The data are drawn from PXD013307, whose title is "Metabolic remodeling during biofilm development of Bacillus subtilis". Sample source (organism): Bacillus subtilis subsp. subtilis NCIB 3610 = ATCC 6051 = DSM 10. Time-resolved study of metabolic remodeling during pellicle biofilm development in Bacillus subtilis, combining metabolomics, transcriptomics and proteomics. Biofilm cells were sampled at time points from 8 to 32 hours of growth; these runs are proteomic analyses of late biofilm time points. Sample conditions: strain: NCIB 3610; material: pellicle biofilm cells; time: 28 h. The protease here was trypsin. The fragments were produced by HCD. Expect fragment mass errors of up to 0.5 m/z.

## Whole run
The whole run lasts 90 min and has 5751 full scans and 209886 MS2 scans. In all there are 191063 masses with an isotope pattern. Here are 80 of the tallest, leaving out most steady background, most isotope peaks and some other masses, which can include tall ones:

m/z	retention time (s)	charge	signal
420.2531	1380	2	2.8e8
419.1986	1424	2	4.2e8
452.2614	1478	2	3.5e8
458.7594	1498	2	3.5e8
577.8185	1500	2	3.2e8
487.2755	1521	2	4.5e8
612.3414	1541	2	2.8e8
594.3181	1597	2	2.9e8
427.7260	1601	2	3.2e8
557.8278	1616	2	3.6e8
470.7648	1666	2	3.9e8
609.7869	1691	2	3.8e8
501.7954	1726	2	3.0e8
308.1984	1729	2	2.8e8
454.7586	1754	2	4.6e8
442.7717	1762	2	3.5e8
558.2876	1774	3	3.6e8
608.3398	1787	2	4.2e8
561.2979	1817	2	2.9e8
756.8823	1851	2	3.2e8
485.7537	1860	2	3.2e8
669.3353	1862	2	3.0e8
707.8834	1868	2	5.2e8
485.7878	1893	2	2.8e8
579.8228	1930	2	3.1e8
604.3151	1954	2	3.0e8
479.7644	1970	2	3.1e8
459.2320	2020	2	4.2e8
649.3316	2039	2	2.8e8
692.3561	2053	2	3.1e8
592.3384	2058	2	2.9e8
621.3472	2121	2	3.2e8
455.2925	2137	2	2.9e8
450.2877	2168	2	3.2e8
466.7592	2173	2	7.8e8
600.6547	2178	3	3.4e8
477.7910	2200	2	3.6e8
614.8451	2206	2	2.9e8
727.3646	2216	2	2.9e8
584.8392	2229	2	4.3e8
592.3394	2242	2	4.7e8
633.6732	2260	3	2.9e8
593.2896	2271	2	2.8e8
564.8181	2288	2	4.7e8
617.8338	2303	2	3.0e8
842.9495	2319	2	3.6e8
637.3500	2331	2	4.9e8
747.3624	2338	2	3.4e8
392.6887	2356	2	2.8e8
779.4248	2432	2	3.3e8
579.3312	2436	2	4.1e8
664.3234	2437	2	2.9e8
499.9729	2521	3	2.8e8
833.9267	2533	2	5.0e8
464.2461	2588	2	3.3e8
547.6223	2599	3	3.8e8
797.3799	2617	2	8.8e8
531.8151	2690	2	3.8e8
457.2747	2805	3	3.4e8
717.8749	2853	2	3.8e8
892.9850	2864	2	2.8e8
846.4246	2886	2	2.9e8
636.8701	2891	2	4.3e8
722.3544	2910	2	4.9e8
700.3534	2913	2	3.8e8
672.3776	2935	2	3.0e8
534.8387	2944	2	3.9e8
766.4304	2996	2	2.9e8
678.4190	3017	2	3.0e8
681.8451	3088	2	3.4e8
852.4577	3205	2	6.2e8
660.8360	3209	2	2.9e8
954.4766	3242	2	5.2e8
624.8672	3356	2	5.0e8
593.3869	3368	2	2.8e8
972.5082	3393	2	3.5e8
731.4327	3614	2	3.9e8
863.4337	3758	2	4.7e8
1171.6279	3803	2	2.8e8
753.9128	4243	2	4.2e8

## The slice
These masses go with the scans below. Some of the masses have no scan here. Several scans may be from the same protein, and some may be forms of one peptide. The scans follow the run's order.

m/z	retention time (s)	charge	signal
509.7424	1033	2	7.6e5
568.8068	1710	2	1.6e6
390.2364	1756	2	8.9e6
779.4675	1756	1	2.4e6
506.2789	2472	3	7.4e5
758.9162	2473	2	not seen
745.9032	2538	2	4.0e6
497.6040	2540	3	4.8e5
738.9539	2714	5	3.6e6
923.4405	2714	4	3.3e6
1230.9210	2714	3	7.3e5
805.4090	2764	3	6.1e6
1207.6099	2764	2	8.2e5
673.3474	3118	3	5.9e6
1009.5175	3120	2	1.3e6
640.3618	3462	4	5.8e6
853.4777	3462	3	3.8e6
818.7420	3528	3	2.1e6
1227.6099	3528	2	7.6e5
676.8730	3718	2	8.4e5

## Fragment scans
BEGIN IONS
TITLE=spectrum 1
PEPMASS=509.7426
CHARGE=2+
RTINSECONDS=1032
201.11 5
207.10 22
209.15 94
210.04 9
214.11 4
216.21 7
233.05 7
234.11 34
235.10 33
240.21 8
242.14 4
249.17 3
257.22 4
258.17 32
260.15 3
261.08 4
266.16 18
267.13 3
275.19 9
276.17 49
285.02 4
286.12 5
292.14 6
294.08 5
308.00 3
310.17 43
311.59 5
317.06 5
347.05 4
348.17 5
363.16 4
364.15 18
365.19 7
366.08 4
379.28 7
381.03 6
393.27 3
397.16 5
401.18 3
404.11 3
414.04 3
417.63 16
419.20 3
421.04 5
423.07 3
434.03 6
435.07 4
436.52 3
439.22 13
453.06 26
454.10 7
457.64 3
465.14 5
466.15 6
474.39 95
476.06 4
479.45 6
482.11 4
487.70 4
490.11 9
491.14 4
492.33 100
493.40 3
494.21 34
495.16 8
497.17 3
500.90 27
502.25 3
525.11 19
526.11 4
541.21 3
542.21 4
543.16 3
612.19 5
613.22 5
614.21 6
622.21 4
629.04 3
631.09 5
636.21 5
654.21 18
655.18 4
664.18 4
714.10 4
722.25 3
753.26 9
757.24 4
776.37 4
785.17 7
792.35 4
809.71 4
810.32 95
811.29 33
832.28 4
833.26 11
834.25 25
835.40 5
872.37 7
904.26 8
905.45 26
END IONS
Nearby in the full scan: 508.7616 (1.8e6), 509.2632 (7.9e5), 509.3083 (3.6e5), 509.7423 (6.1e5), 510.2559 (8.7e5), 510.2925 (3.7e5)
Top hit: AHGVC(+57.02)PYSK
Confidence: 99%
Close rivals: n/a
Source protein: Organic hydroperoxide resistance protein OhrA (ohrA, O34762)
Matched peaks: y7 = 810.32; y8 2+ = 474.39; b2 = 209.15; y2 = 234.11; y4 = 494.21; y7 iso1 = 811.29; precursor-H2O 2+ = 500.90; b5 = 525.11; b3 = 266.16; y5 = 654.21; y6 = 753.26; y4 iso1 = 495.16; b8 = 872.37; y3 = 397.16; y5-H2O = 636.21; b5 iso1 = 526.11; b6 = 622.21; y5 iso1 = 655.18; y7-H2O = 792.35

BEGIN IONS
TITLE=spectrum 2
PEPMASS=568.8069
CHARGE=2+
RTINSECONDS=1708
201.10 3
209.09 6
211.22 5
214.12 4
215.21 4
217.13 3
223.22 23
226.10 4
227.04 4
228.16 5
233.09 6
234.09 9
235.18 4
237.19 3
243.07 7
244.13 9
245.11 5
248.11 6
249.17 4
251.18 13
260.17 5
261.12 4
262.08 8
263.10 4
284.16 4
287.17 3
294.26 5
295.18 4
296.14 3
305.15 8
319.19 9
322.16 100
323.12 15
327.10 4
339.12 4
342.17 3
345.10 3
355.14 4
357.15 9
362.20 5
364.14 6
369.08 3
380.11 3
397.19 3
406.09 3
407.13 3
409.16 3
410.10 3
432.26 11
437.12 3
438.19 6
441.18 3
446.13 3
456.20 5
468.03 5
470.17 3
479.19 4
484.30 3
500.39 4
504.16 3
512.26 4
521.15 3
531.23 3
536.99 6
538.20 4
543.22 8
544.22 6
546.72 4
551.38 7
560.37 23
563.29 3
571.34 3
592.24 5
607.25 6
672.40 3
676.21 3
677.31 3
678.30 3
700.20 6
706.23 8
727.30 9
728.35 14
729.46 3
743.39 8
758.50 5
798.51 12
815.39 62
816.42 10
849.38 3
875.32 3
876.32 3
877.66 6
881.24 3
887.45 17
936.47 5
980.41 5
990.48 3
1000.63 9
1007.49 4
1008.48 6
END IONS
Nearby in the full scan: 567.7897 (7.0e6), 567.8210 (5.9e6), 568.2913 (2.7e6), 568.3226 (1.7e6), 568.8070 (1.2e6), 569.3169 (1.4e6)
Top hit: RVTTLEDFR
Confidence: 95%
Close rivals: n/a
Source protein: Alanine--anticapsin ligase (bacD, P39641)
Matched peaks: y2 = 322.16; b7 = 815.39; b7-NH3 = 798.51; y7-H2O 2+ = 432.26; b7 iso1 = 816.42; b3 = 357.15; y2-NH3 = 305.15; a2 = 228.16; y8 = 980.41; b3-H2O = 339.12; b5 = 571.34; y3 = 437.12

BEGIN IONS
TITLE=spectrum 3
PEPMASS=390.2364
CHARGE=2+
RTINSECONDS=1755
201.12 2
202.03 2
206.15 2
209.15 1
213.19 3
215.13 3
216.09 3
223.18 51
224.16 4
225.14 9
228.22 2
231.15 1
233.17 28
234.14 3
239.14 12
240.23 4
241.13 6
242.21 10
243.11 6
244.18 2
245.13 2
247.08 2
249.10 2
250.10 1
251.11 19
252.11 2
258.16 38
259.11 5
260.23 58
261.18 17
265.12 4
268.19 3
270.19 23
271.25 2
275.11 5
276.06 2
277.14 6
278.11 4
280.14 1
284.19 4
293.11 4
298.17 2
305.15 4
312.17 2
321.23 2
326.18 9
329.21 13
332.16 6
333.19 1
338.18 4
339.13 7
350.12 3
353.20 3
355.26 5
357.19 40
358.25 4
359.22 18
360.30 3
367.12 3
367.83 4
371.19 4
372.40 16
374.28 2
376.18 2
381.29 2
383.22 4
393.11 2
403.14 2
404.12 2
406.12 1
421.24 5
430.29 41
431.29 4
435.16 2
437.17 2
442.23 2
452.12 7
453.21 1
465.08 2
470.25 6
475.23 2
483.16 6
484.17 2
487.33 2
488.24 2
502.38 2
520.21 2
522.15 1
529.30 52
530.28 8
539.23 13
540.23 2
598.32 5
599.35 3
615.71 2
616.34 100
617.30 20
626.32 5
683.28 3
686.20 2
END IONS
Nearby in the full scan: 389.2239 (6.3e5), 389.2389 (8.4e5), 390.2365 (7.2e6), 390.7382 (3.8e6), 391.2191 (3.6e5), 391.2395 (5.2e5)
Top hit: YSVAVIK
Confidence: 99%
Close rivals: n/a
Source protein: Alanine--anticapsin ligase (bacD, P39641)
Matched peaks: y6 = 616.34; y2 = 260.23; y5 = 529.30; a2 = 223.18; y4 = 430.29; b2-H2O = 233.17; y6 iso1 = 617.30; b2 = 251.11; y3 = 359.22; y2-H2O = 242.21; y5 iso1 = 530.28; b3-H2O = 332.16; y6-H2O = 598.32; b4 = 421.24; y4 iso1 = 431.29; b3 = 350.12; y3 iso1 = 360.30; b5 = 520.21; b4-H2O = 403.14

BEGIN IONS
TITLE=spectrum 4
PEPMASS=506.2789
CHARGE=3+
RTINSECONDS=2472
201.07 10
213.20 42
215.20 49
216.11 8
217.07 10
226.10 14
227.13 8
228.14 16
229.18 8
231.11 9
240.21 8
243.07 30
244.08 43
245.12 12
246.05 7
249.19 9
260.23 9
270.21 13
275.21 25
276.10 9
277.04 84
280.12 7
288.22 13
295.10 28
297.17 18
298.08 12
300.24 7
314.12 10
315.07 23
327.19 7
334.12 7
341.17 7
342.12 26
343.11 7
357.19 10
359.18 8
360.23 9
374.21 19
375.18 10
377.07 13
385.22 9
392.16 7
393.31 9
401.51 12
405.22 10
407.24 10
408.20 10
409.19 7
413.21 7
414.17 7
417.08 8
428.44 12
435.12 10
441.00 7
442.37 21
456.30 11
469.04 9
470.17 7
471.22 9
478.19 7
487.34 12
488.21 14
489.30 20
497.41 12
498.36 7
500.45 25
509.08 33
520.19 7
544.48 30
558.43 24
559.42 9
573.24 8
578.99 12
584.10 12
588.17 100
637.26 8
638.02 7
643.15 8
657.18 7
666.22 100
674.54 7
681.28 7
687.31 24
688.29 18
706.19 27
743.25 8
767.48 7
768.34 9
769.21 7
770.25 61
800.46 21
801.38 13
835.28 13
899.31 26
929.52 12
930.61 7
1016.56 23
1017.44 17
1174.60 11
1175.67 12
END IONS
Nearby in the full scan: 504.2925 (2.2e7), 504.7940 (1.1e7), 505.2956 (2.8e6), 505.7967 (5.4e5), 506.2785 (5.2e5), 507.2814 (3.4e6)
Top hit: GEGVSASELEALVKK
Confidence: 99%
Close rivals: n/a
Source protein: Organic hydroperoxide resistance protein OhrA (ohrA, O34762)
Matched peaks: b7 = 588.17; y13 2+ = 666.22; b3 = 244.08; y9 2+ = 509.08; y10 2+ = 544.48; b7 2+ = 295.10; y2 = 275.21; y6 = 687.31; y5 = 558.43; y9 = 1016.56; y7 = 800.46; y3 = 374.21; y9 iso1 = 1017.44; y7 iso1 = 801.38; y4 = 487.34; y8 = 929.52; y11 = 1174.60; y5 iso1 = 559.42; b10-H2O 2+ = 471.22; b8 2+ = 359.18; y12 2+ = 637.26; y8 iso1 = 930.61

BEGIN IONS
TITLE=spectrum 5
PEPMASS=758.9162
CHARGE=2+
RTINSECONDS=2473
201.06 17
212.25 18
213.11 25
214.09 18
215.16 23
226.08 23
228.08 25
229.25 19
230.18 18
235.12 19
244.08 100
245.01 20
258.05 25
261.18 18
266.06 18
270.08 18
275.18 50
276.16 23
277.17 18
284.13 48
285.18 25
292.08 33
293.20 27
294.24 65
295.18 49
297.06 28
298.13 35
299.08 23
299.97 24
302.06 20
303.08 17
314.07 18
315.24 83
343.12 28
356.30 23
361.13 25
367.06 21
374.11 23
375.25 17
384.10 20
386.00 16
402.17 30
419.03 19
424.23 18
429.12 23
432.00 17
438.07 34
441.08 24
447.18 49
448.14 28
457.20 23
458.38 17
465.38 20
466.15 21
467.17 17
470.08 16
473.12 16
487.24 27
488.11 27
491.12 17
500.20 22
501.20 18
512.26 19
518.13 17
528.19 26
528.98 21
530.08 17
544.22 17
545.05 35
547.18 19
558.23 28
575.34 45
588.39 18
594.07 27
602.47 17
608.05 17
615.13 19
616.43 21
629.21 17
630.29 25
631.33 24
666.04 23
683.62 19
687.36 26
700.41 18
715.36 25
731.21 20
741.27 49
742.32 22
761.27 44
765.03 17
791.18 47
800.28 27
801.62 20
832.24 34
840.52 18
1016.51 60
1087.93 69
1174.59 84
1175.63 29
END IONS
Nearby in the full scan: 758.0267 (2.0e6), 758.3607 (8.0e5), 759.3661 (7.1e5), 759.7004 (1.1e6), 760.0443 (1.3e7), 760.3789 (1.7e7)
The same neutral mass as scan 4, at another charge and at about the same time. The peaks in common include that scan's y2, y3, y4, y5, y6, y9, y11 and y13 2+.
Top hit: GEGVSASELEALVKK
Confidence: 99%
Close rivals: n/a
Source protein: Organic hydroperoxide resistance protein OhrA (ohrA, O34762)
Matched peaks: b3 = 244.08; y11 = 1174.59; y9 = 1016.51; y2 = 275.18; a5 = 402.17; y11 iso1 = 1175.63; y5 = 558.23; b4 = 343.12; y4 = 487.24; y6 = 687.36; b3-H2O = 226.08; y13 2+ = 666.04; y3 = 374.11; y8 2+ = 465.38; b6 = 501.20

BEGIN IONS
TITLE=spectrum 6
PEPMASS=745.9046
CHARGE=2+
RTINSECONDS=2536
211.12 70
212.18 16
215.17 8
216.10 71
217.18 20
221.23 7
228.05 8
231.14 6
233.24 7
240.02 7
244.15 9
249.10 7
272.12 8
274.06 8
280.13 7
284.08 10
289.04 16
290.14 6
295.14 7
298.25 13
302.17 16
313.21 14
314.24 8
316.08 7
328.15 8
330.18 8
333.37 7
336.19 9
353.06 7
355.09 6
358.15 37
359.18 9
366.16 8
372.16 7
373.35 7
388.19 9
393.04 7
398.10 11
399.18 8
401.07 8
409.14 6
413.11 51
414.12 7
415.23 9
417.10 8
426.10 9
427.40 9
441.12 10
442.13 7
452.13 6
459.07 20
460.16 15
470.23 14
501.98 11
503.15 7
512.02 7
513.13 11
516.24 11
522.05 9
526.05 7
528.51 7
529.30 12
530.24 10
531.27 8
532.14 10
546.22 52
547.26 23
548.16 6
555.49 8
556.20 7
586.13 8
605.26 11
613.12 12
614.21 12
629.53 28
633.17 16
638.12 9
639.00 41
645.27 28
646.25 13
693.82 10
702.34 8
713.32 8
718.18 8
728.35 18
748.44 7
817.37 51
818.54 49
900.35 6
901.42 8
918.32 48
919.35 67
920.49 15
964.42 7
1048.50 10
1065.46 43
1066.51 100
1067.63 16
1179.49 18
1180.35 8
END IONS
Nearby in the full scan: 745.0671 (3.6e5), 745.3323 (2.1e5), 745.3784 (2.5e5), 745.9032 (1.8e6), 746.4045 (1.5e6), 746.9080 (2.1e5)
Top hit: SQPLFTATVSAVGGR
Confidence: 99%
Close rivals: n/a
Source protein: Organic hydroperoxide resistance protein OhrA (ohrA, O34762)
Matched peaks: b2 = 216.10; y6 = 546.22; y9 = 817.37; y10 = 918.32; y11 = 1065.46; y7 = 645.27; y6 iso1 = 547.26; y5 = 459.07; y8-H2O or b7-NH3 = 728.35; y3 = 289.04; b3 = 313.21; a4 = 398.10; y11-NH3 = 1048.50; y5-H2O = 441.12; y4 = 388.19; b4 = 426.10; y14 2+ = 702.34; y10-NH3 = 901.42; y3-NH3 = 272.12; b3-H2O = 295.14; b5-NH3 = 556.20; y10-H2O = 900.35

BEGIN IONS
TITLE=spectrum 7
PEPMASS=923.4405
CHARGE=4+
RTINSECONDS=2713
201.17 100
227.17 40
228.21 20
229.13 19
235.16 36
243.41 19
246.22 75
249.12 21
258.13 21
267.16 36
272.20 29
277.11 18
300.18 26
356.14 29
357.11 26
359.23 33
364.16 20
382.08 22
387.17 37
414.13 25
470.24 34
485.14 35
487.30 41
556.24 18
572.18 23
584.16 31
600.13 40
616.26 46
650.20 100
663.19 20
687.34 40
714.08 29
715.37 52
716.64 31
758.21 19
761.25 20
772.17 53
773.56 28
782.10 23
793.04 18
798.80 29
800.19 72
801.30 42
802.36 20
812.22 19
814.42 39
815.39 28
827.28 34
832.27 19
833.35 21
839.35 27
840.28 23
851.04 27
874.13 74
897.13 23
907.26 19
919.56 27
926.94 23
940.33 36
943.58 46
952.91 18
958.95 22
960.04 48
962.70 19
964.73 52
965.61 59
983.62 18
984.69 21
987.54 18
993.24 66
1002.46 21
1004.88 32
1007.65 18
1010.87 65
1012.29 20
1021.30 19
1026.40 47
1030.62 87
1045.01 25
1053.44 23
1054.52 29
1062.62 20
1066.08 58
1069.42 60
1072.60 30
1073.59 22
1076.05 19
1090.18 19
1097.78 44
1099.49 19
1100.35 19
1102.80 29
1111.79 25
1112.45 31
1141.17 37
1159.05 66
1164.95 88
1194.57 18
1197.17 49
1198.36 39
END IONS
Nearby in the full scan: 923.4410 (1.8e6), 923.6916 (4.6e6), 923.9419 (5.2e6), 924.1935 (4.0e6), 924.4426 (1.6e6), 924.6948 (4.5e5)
Top hit: SLADFEHPDSIYWAHEDHNKPEEEVVEQIVK
Confidence: 99%
Close rivals: n/a
Source protein: Alanine--anticapsin ligase (bacD, P39641)
Matched peaks: b2 = 201.17; y2 = 246.22; b7 = 800.19; y19 2+ = 1159.05; y6 = 715.37; y24 3+ = 964.73; b20 2+ = 1197.17; b24 3+ = 960.04; y5 = 616.26; y8 = 943.58; b7 iso1 = 801.30; y4 = 487.30; y17 3+ = 687.34; y7 = 814.42; b4 = 387.17; y20 3+ = 827.28; y3 = 359.23; y9 = 1072.60; b3 = 272.20; y12 2+ = 714.08; y9-H2O = 1054.52; y15 2+ = 897.13; y26 3+ = 1053.44; y9 iso1 = 1073.59; b9 = 1012.29; b6 = 663.19; b10 = 1099.49; b18 2+ = 1076.05; b17 2+ = 1007.65; b11-H2O = 1194.57

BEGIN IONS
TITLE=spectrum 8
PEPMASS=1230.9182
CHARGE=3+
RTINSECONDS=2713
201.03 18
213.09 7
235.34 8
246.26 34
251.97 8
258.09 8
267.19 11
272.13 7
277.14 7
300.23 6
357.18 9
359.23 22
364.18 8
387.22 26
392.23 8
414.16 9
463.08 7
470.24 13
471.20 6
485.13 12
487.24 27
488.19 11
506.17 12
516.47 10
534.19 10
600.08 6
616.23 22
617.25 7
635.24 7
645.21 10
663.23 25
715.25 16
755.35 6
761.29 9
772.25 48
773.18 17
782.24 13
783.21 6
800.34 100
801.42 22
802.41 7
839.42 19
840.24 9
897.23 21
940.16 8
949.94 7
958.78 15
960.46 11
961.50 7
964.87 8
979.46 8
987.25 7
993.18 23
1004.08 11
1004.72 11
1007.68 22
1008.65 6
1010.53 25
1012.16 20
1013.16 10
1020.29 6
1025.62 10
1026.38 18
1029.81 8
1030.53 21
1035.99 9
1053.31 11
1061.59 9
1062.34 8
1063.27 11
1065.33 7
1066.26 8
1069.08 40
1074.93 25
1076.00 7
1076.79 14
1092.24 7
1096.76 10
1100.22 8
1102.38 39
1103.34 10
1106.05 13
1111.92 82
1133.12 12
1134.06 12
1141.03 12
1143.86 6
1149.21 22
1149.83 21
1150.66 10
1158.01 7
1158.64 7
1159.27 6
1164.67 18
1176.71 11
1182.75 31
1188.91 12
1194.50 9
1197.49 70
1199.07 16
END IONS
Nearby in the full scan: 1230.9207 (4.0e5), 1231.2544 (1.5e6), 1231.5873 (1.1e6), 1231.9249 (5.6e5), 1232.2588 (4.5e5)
Same neutral mass as scan 7, in a different charge state and at about the same time. Recurring here: scan 7's b17 2+, b20 2+, y2, y3, y4, y5, y6 and y26 3+.
Top hit: SLADFEHPDSIYWAHEDHNKPEEEVVEQIVK
Confidence: 99%
Close rivals: n/a
Source protein: Alanine--anticapsin ligase (bacD, P39641)
Matched peaks: b7 = 800.34; b28 3+ = 1111.92; b20 2+ = 1197.49; b27 3+ = 1069.08; y27 3+ = 1102.38; y2 = 246.26; y4 = 487.24; b4 = 387.22; b6 = 663.23; y3 = 359.23; b7 iso1 = 801.42; b17 2+ = 1007.68; y5 = 616.23; b8 or y15 2+ = 897.23; b2 = 201.03; y6 = 715.25; b7-H2O = 782.24; y4-NH3 = 470.24; b19 2+ = 1133.12; y26 3+ = 1053.31; y4 iso1 = 488.19; b6-H2O = 645.21; b5 = 534.19; b11-H2O = 1194.50; y17 2+ = 1029.81; b3 = 272.13; b16 2+ = 949.94; y5 iso1 = 617.25; y18 2+ = 1065.33; b7-H2O iso1 = 783.21

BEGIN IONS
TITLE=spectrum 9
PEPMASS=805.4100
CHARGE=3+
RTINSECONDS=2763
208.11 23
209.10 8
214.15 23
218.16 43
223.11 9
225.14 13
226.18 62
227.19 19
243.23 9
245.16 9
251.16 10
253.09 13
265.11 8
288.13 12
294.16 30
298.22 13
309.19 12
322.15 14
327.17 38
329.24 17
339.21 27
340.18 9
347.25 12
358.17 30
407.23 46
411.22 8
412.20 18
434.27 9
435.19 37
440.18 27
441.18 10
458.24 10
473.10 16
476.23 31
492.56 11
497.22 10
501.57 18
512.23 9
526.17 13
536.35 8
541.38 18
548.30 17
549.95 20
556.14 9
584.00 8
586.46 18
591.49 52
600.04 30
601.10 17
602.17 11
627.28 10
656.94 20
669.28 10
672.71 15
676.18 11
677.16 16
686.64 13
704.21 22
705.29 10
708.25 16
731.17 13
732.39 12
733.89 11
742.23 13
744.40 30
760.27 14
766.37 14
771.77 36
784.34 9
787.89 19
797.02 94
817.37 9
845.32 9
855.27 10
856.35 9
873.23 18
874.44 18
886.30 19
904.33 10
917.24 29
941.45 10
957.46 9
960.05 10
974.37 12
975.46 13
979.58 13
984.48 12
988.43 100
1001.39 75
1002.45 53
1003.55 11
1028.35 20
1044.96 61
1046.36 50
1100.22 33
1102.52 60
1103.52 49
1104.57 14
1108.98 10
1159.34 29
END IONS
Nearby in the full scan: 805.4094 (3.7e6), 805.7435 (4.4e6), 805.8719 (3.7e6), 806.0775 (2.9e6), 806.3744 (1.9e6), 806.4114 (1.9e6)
Top hit: TPQIGFTETSHITPSILDEEAK
Confidence: 99%
Close rivals: n/a
Source protein: Alanine--anticapsin ligase (bacD, P39641)
Matched peaks: y18 2+ = 988.43; y9 = 1001.39; y19 2+ = 1044.96; y10 = 1102.52; y9 iso1 = 1002.45; y10 iso1 = 1103.52; y2 = 218.16; b3 = 327.17; y21 3+ = 771.77; y4 = 476.23; b4 = 440.18; b12 2+ = 656.94; b9 = 975.46; b3-H2O = 309.19; y3 = 347.25; y9-NH3 = 984.48; b4 iso1 = 441.18; y4-H2O = 458.24; b5 = 497.22; b6-NH3 = 627.28; b9-H2O = 957.46; y7 = 817.37

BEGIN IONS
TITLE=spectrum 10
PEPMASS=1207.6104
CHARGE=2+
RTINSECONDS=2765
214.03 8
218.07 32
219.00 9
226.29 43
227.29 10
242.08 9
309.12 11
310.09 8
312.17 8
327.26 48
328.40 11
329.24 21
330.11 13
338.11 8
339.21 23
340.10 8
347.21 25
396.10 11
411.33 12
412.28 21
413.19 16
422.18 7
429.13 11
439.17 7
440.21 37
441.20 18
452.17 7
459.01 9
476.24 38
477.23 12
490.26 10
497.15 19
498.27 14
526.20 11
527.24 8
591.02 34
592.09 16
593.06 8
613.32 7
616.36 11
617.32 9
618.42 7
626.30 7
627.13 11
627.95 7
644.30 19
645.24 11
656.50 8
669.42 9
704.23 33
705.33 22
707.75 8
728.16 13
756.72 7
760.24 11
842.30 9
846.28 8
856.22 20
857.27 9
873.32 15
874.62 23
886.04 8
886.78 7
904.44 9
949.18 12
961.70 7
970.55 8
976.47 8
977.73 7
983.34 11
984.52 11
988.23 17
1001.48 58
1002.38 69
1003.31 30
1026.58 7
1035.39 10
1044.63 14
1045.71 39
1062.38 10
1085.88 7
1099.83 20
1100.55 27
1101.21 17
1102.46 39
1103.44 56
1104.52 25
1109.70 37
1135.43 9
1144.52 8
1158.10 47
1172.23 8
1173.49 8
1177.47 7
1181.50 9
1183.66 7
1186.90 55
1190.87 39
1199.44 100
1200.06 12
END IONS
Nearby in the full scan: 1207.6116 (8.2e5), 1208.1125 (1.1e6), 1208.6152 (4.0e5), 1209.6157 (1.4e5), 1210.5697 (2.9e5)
The same neutral mass as scan 9, at another charge and at about the same time. Shared peaks include scan 9's b4, b5, y2, y3, y4, y9, y10 and y18 2+.
Top hit: TPQIGFTETSHITPSILDEEAK
Confidence: 99%
Close rivals: n/a
Source protein: Alanine--anticapsin ligase (bacD, P39641)
Matched peaks: b11 = 1199.44; y9 = 1001.48; b3 = 327.26; y10 = 1102.46; y4 = 476.24; b4 = 440.21; y5 = 591.02; y6 = 704.23; y2 = 218.07; y3 = 347.21; a4 = 412.28; b6 = 644.30; b5 = 497.15; y18 2+ = 988.23; y5 iso1 = 592.09; y19 2+ or b10-H2O = 1044.63; y4 iso1 = 477.23; y9-NH3 = 984.52; b3-H2O = 309.12; b6-NH3 = 627.13; a6 = 616.36; b10 = 1062.38; b11-H2O = 1181.50; y8 = 904.44; a8 = 846.28; y16 2+ = 886.04; b4-H2O = 422.18; b6-H2O = 626.30

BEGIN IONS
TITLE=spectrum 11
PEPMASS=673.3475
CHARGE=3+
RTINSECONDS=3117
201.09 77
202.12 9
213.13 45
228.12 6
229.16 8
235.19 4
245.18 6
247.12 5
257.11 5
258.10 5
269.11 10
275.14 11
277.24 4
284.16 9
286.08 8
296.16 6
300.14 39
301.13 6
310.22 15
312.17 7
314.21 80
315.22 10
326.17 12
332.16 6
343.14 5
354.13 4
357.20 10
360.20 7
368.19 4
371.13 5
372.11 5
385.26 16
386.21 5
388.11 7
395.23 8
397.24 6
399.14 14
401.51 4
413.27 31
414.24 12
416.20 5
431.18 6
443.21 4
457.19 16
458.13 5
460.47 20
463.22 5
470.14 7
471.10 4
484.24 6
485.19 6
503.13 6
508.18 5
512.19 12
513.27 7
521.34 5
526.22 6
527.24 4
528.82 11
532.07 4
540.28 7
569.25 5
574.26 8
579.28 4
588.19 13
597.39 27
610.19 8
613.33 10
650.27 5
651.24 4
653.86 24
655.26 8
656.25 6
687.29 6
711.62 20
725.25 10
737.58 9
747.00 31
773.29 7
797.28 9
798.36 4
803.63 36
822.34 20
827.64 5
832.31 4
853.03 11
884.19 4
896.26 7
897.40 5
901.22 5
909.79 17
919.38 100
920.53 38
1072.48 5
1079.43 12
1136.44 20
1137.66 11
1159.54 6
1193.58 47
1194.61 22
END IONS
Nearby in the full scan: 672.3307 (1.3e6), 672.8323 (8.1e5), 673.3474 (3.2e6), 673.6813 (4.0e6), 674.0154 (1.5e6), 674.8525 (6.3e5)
Top hit: TVLVIADLGGC(+57.02)PPHMFYK
Confidence: 99%
Close rivals: n/a
Source protein: Alanine--anticapsin ligase (bacD, P39641)
Matched peaks: y7 = 919.38; b3 = 314.21; b2 = 201.09; y10 = 1193.58; y7 iso1 = 920.53; y14 2+ = 803.63; y13 2+ = 747.00; b4 = 413.27; b6 or y10 2+ = 597.39; y11 2+ = 653.86; y10 iso1 = 1194.61; y12 2+ = 711.62; y7 2+ = 460.47; y6 = 822.34; y9 = 1136.44; y16 2+ = 909.79; a4 = 385.26; y3 = 457.19; y2 = 310.22; y4 = 588.19; y8 = 1079.43; b4 iso1 = 414.24; y15 2+ = 853.03; y5 = 725.25; b4-H2O = 395.23; b3-H2O = 296.16; y3 iso1 = 458.13

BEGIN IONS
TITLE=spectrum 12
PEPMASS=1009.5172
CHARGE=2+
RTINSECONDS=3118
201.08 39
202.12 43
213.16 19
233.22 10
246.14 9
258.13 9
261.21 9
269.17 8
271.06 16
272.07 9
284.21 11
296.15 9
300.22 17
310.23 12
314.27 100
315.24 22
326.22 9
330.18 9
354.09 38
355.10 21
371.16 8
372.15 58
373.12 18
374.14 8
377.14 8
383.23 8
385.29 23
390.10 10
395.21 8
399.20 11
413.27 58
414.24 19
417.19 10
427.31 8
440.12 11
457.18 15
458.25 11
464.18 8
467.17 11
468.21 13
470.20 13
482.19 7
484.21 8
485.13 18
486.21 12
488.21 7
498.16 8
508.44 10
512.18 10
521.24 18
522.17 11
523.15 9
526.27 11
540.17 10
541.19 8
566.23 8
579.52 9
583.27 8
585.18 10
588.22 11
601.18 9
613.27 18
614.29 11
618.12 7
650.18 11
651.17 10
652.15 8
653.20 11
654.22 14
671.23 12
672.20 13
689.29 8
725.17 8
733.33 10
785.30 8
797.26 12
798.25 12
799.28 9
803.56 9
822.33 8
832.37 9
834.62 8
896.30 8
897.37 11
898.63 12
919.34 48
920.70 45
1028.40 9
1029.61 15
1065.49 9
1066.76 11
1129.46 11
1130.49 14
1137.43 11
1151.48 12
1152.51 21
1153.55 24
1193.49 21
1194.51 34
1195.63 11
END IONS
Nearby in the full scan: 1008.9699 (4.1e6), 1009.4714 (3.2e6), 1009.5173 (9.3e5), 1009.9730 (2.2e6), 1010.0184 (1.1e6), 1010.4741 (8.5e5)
Same neutral mass as scan 11, at another charge and at about the same time. The peaks in common include that scan's y2, y3, y4, y5, y6, y7, y10 and y14 2+.
Top hit: TVLVIADLGGC(+57.02)PPHMFYK
Confidence: 99%
Close rivals: n/a
Source protein: Alanine--anticapsin ligase (bacD, P39641)
Matched peaks: b3 = 314.27; b4 = 413.27; y7 = 919.34; b2 = 201.08; a4 = 385.29; y10 = 1193.49; b4 iso1 = 414.24; y3 = 457.18; y2 = 310.23; y4 = 588.22; b5 = 526.27; b3-H2O = 296.15; y14 2+ = 803.56; b4-H2O = 395.21; y5 = 725.17; y6 = 822.33

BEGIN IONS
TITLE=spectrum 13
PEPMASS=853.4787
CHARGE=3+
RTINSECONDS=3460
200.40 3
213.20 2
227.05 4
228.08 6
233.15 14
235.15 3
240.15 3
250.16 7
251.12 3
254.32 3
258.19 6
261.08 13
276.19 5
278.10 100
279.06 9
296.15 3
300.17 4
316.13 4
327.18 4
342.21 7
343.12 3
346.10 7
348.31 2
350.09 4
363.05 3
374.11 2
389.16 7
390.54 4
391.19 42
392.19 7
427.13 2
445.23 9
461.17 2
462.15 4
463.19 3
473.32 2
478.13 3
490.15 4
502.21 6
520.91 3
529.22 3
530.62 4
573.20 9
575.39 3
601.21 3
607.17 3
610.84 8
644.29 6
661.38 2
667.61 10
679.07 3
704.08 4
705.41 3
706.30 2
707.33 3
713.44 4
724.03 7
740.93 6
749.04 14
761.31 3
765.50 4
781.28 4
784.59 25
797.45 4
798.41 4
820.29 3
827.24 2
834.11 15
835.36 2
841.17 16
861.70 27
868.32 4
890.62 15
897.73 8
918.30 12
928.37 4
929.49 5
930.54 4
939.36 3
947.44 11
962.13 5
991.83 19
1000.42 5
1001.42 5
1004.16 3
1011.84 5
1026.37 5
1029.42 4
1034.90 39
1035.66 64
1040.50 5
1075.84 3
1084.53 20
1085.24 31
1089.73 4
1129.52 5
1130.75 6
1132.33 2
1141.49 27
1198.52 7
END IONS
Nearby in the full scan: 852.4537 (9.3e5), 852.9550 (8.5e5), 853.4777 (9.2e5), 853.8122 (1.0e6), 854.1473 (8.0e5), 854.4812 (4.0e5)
Top hit: YNLVSFIPRPFAITASHAALIEK
Confidence: 99%
Close rivals: n/a
Source protein: Alanine--anticapsin ligase (bacD, P39641)
Matched peaks: b2 = 278.10; b3 = 391.19; y19 2+ = 1034.90; y21 2+ = 1141.49; y16 2+ = 861.70; y20 2+ = 1084.53; y18 2+ = 991.83; b2-NH3 = 261.08; y17 2+ = 918.30; b11 2+ = 667.61; y5 = 573.20; y3 = 389.16; b3 iso1 = 392.19; y6 = 644.29; y4 = 502.21; y2 = 276.19; y10 = 1040.50; b4 = 490.15

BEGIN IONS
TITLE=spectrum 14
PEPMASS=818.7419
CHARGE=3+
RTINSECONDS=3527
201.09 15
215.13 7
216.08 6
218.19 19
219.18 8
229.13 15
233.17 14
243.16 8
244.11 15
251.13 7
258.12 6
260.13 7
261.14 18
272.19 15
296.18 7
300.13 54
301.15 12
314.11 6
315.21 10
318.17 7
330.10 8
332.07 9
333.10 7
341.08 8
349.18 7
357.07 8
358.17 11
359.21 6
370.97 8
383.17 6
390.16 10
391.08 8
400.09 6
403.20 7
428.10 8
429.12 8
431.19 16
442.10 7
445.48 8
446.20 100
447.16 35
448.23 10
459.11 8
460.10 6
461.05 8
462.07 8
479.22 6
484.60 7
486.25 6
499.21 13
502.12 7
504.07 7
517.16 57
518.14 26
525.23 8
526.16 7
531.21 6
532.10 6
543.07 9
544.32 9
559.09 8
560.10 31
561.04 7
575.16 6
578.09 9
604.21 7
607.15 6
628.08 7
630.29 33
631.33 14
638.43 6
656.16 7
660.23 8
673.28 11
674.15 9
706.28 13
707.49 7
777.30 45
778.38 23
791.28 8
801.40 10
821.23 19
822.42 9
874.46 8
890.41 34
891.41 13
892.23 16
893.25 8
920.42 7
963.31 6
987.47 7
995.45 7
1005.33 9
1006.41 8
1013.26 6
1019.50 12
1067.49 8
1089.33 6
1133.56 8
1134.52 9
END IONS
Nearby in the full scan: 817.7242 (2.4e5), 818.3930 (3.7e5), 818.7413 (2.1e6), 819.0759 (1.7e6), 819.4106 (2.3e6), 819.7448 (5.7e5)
Top hit: VAEMFGADAITTNNELFIAPMAK
Confidence: 99%
Close rivals: n/a
Source protein: Alanine--anticapsin ligase (bacD, P39641)
Matched peaks: y4 = 446.20; y5 = 517.16; b3 = 300.13; y7 = 777.30; y4 iso1 = 447.16; y8 = 890.41; y6 = 630.29; b5-H2O = 560.10; y5 iso1 = 518.14; y7 iso1 = 778.38; b8 = 821.23; y2 = 218.19; b9 = 892.23; b4 = 431.19; y2-NH3 = 201.09; a3 = 272.19; y6 iso1 = 631.33; y5-H2O = 499.21; y8 iso1 = 891.41; b7 = 706.28; y9 = 1019.50; b8 iso1 = 822.42; b10 = 1005.33; y3-NH3 = 332.07; b5 = 578.09; b9 iso1 = 893.25; y4-H2O = 428.10; y10 = 1133.56; b10 iso1 = 1006.41; b10-H2O = 987.47; b5-H2O iso1 = 561.04; y3 = 349.18

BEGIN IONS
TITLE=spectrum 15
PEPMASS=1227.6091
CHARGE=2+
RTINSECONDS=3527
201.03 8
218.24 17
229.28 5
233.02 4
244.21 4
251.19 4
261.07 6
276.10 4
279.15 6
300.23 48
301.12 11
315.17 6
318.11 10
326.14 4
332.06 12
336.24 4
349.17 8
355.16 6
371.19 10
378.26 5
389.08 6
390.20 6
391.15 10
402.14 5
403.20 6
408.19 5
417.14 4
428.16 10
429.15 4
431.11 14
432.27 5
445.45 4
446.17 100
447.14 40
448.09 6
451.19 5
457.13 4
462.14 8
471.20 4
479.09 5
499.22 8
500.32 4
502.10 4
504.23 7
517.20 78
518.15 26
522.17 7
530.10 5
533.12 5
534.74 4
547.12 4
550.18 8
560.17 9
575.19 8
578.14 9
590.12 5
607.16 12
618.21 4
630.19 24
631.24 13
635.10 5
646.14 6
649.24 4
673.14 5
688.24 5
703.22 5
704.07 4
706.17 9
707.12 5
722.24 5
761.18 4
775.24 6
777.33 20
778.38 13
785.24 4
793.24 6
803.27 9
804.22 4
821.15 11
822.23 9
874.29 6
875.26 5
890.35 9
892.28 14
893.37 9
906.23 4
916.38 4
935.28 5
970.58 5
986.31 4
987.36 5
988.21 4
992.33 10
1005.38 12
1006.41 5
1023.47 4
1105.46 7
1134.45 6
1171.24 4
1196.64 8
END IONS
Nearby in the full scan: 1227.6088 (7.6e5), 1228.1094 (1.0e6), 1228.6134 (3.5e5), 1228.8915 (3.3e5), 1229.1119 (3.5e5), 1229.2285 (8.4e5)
Same neutral mass as scan 14, at another charge and at about the same time. Shared peaks include that scan's b10, y2, y3, y4, y5, y6, y7 and y8.
Top hit: VAEMFGADAITTNNELFIAPMAK
Confidence: 99%
Close rivals: n/a
Source protein: Alanine--anticapsin ligase (bacD, P39641)
Matched peaks: y4 = 446.17; y5 = 517.20; b3 = 300.23; y4 iso1 = 447.14; y5 iso1 = 518.15; y6 = 630.19; y7 = 777.33; y2 = 218.24; b9 = 892.28; b4 = 431.11; y7 iso1 = 778.38; a6 = 607.16; y3-NH3 = 332.06; b10 = 1005.38; b8 = 821.15; y4-H2O = 428.16; b7 = 706.17; b8-H2O = 803.27; y8 = 890.35; b9 iso1 = 893.37; b5 = 578.14; b5-H2O = 560.17; y5-H2O = 499.22; y2-NH3 = 201.03; a5 = 550.18; y3 = 349.17; a4 = 403.20; b9-H2O = 874.29; a8 = 793.24; b7 iso1 = 707.12; b10-H2O = 987.36; b10 iso1 = 1006.41; b4 iso1 = 432.27; b7-H2O = 688.24; b8-H2O iso1 = 804.22

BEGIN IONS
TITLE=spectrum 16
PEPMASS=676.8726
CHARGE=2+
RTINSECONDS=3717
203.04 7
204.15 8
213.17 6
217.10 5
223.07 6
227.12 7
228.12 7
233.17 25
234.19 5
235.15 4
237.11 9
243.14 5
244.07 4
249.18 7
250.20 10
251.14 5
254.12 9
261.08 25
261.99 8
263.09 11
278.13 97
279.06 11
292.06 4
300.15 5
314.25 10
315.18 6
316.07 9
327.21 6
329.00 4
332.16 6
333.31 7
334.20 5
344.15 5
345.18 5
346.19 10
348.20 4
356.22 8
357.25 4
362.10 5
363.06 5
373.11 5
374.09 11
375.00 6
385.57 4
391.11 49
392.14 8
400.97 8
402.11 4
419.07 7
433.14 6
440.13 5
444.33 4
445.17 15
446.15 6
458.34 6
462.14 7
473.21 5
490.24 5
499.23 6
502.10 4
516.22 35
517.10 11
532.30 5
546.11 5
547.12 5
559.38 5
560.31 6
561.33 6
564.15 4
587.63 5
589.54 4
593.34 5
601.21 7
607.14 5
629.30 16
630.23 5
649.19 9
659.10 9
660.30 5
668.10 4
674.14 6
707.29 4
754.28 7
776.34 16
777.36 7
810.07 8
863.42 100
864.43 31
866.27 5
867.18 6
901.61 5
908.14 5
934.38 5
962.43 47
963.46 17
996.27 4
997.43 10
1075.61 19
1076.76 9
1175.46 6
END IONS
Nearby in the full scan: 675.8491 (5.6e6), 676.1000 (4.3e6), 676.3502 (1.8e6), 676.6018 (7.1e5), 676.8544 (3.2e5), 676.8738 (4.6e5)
Compared with scan 13, this peptide measures about 1205.68 Da lighter. Recurring here: that scan's b2, b3 and b4.
Top hit: YNLVSFIPRPF
Confidence: 99%
Close rivals: n/a
Source protein: Alanine--anticapsin ligase (bacD, P39641)
Matched peaks: y7 = 863.42; b2 = 278.13; b3 = 391.11; y8 = 962.43; y4 = 516.22; y7 iso1 = 864.43; b2-NH3 = 261.08; y9 = 1075.61; y8 iso1 = 963.46; y6 = 776.34; y5 = 629.30; y4 iso1 = 517.10; b3-NH3 = 374.09; y2 = 263.09; y9 iso1 = 1076.76; b3 iso1 = 392.14; a4 = 462.14; y6 iso1 = 777.36; y4-NH3 = 499.23; a3 = 363.06; b8 = 934.38; b3-H2O = 373.11; b4 = 490.24; y5 iso1 = 630.23; b4-NH3 = 473.21; b6-NH3 = 707.29

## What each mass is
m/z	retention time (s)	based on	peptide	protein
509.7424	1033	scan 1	AHGVC(+57.02)PYSK	ohrA
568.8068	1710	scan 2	RVTTLEDFR	bacD
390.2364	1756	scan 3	YSVAVIK	bacD
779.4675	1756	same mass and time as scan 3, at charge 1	YSVAVIK	bacD
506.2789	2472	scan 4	GEGVSASELEALVKK	ohrA
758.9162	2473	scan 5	GEGVSASELEALVKK	ohrA
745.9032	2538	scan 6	SQPLFTATVSAVGGR	ohrA
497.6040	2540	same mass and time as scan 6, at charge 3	SQPLFTATVSAVGGR	ohrA
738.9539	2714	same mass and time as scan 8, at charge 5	SLADFEHPDSIYWAHEDHNKPEEEVVEQIVK	bacD
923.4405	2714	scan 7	SLADFEHPDSIYWAHEDHNKPEEEVVEQIVK	bacD
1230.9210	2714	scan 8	SLADFEHPDSIYWAHEDHNKPEEEVVEQIVK	bacD
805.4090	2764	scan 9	TPQIGFTETSHITPSILDEEAK	bacD
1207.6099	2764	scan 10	TPQIGFTETSHITPSILDEEAK	bacD
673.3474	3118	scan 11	TVLVIADLGGC(+57.02)PPHMFYK	bacD
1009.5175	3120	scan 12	TVLVIADLGGC(+57.02)PPHMFYK	bacD
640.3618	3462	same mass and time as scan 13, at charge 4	YNLVSFIPRPFAITASHAALIEK	bacD
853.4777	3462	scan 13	YNLVSFIPRPFAITASHAALIEK	bacD
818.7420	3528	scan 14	VAEMFGADAITTNNELFIAPMAK	bacD
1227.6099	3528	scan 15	VAEMFGADAITTNNELFIAPMAK	bacD
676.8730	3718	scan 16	YNLVSFIPRPF	bacD

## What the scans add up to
- Scans 1, 4, 5 and 6: 3 peptides of Organic hydroperoxide resistance protein OhrA (ohrA, O34762). These scans cover residues 2-16 and 104-127 of its 141 residues.
- Scans 2, 3, 7, 8, 9, 10, 11, 12, 13, 14, 15 and 16: 8 peptides of Alanine--anticapsin ligase (bacD, P39641). These scans cover residues 5-22, 28-57, 64-117, 157-165 and 266-287 of its 472 residues.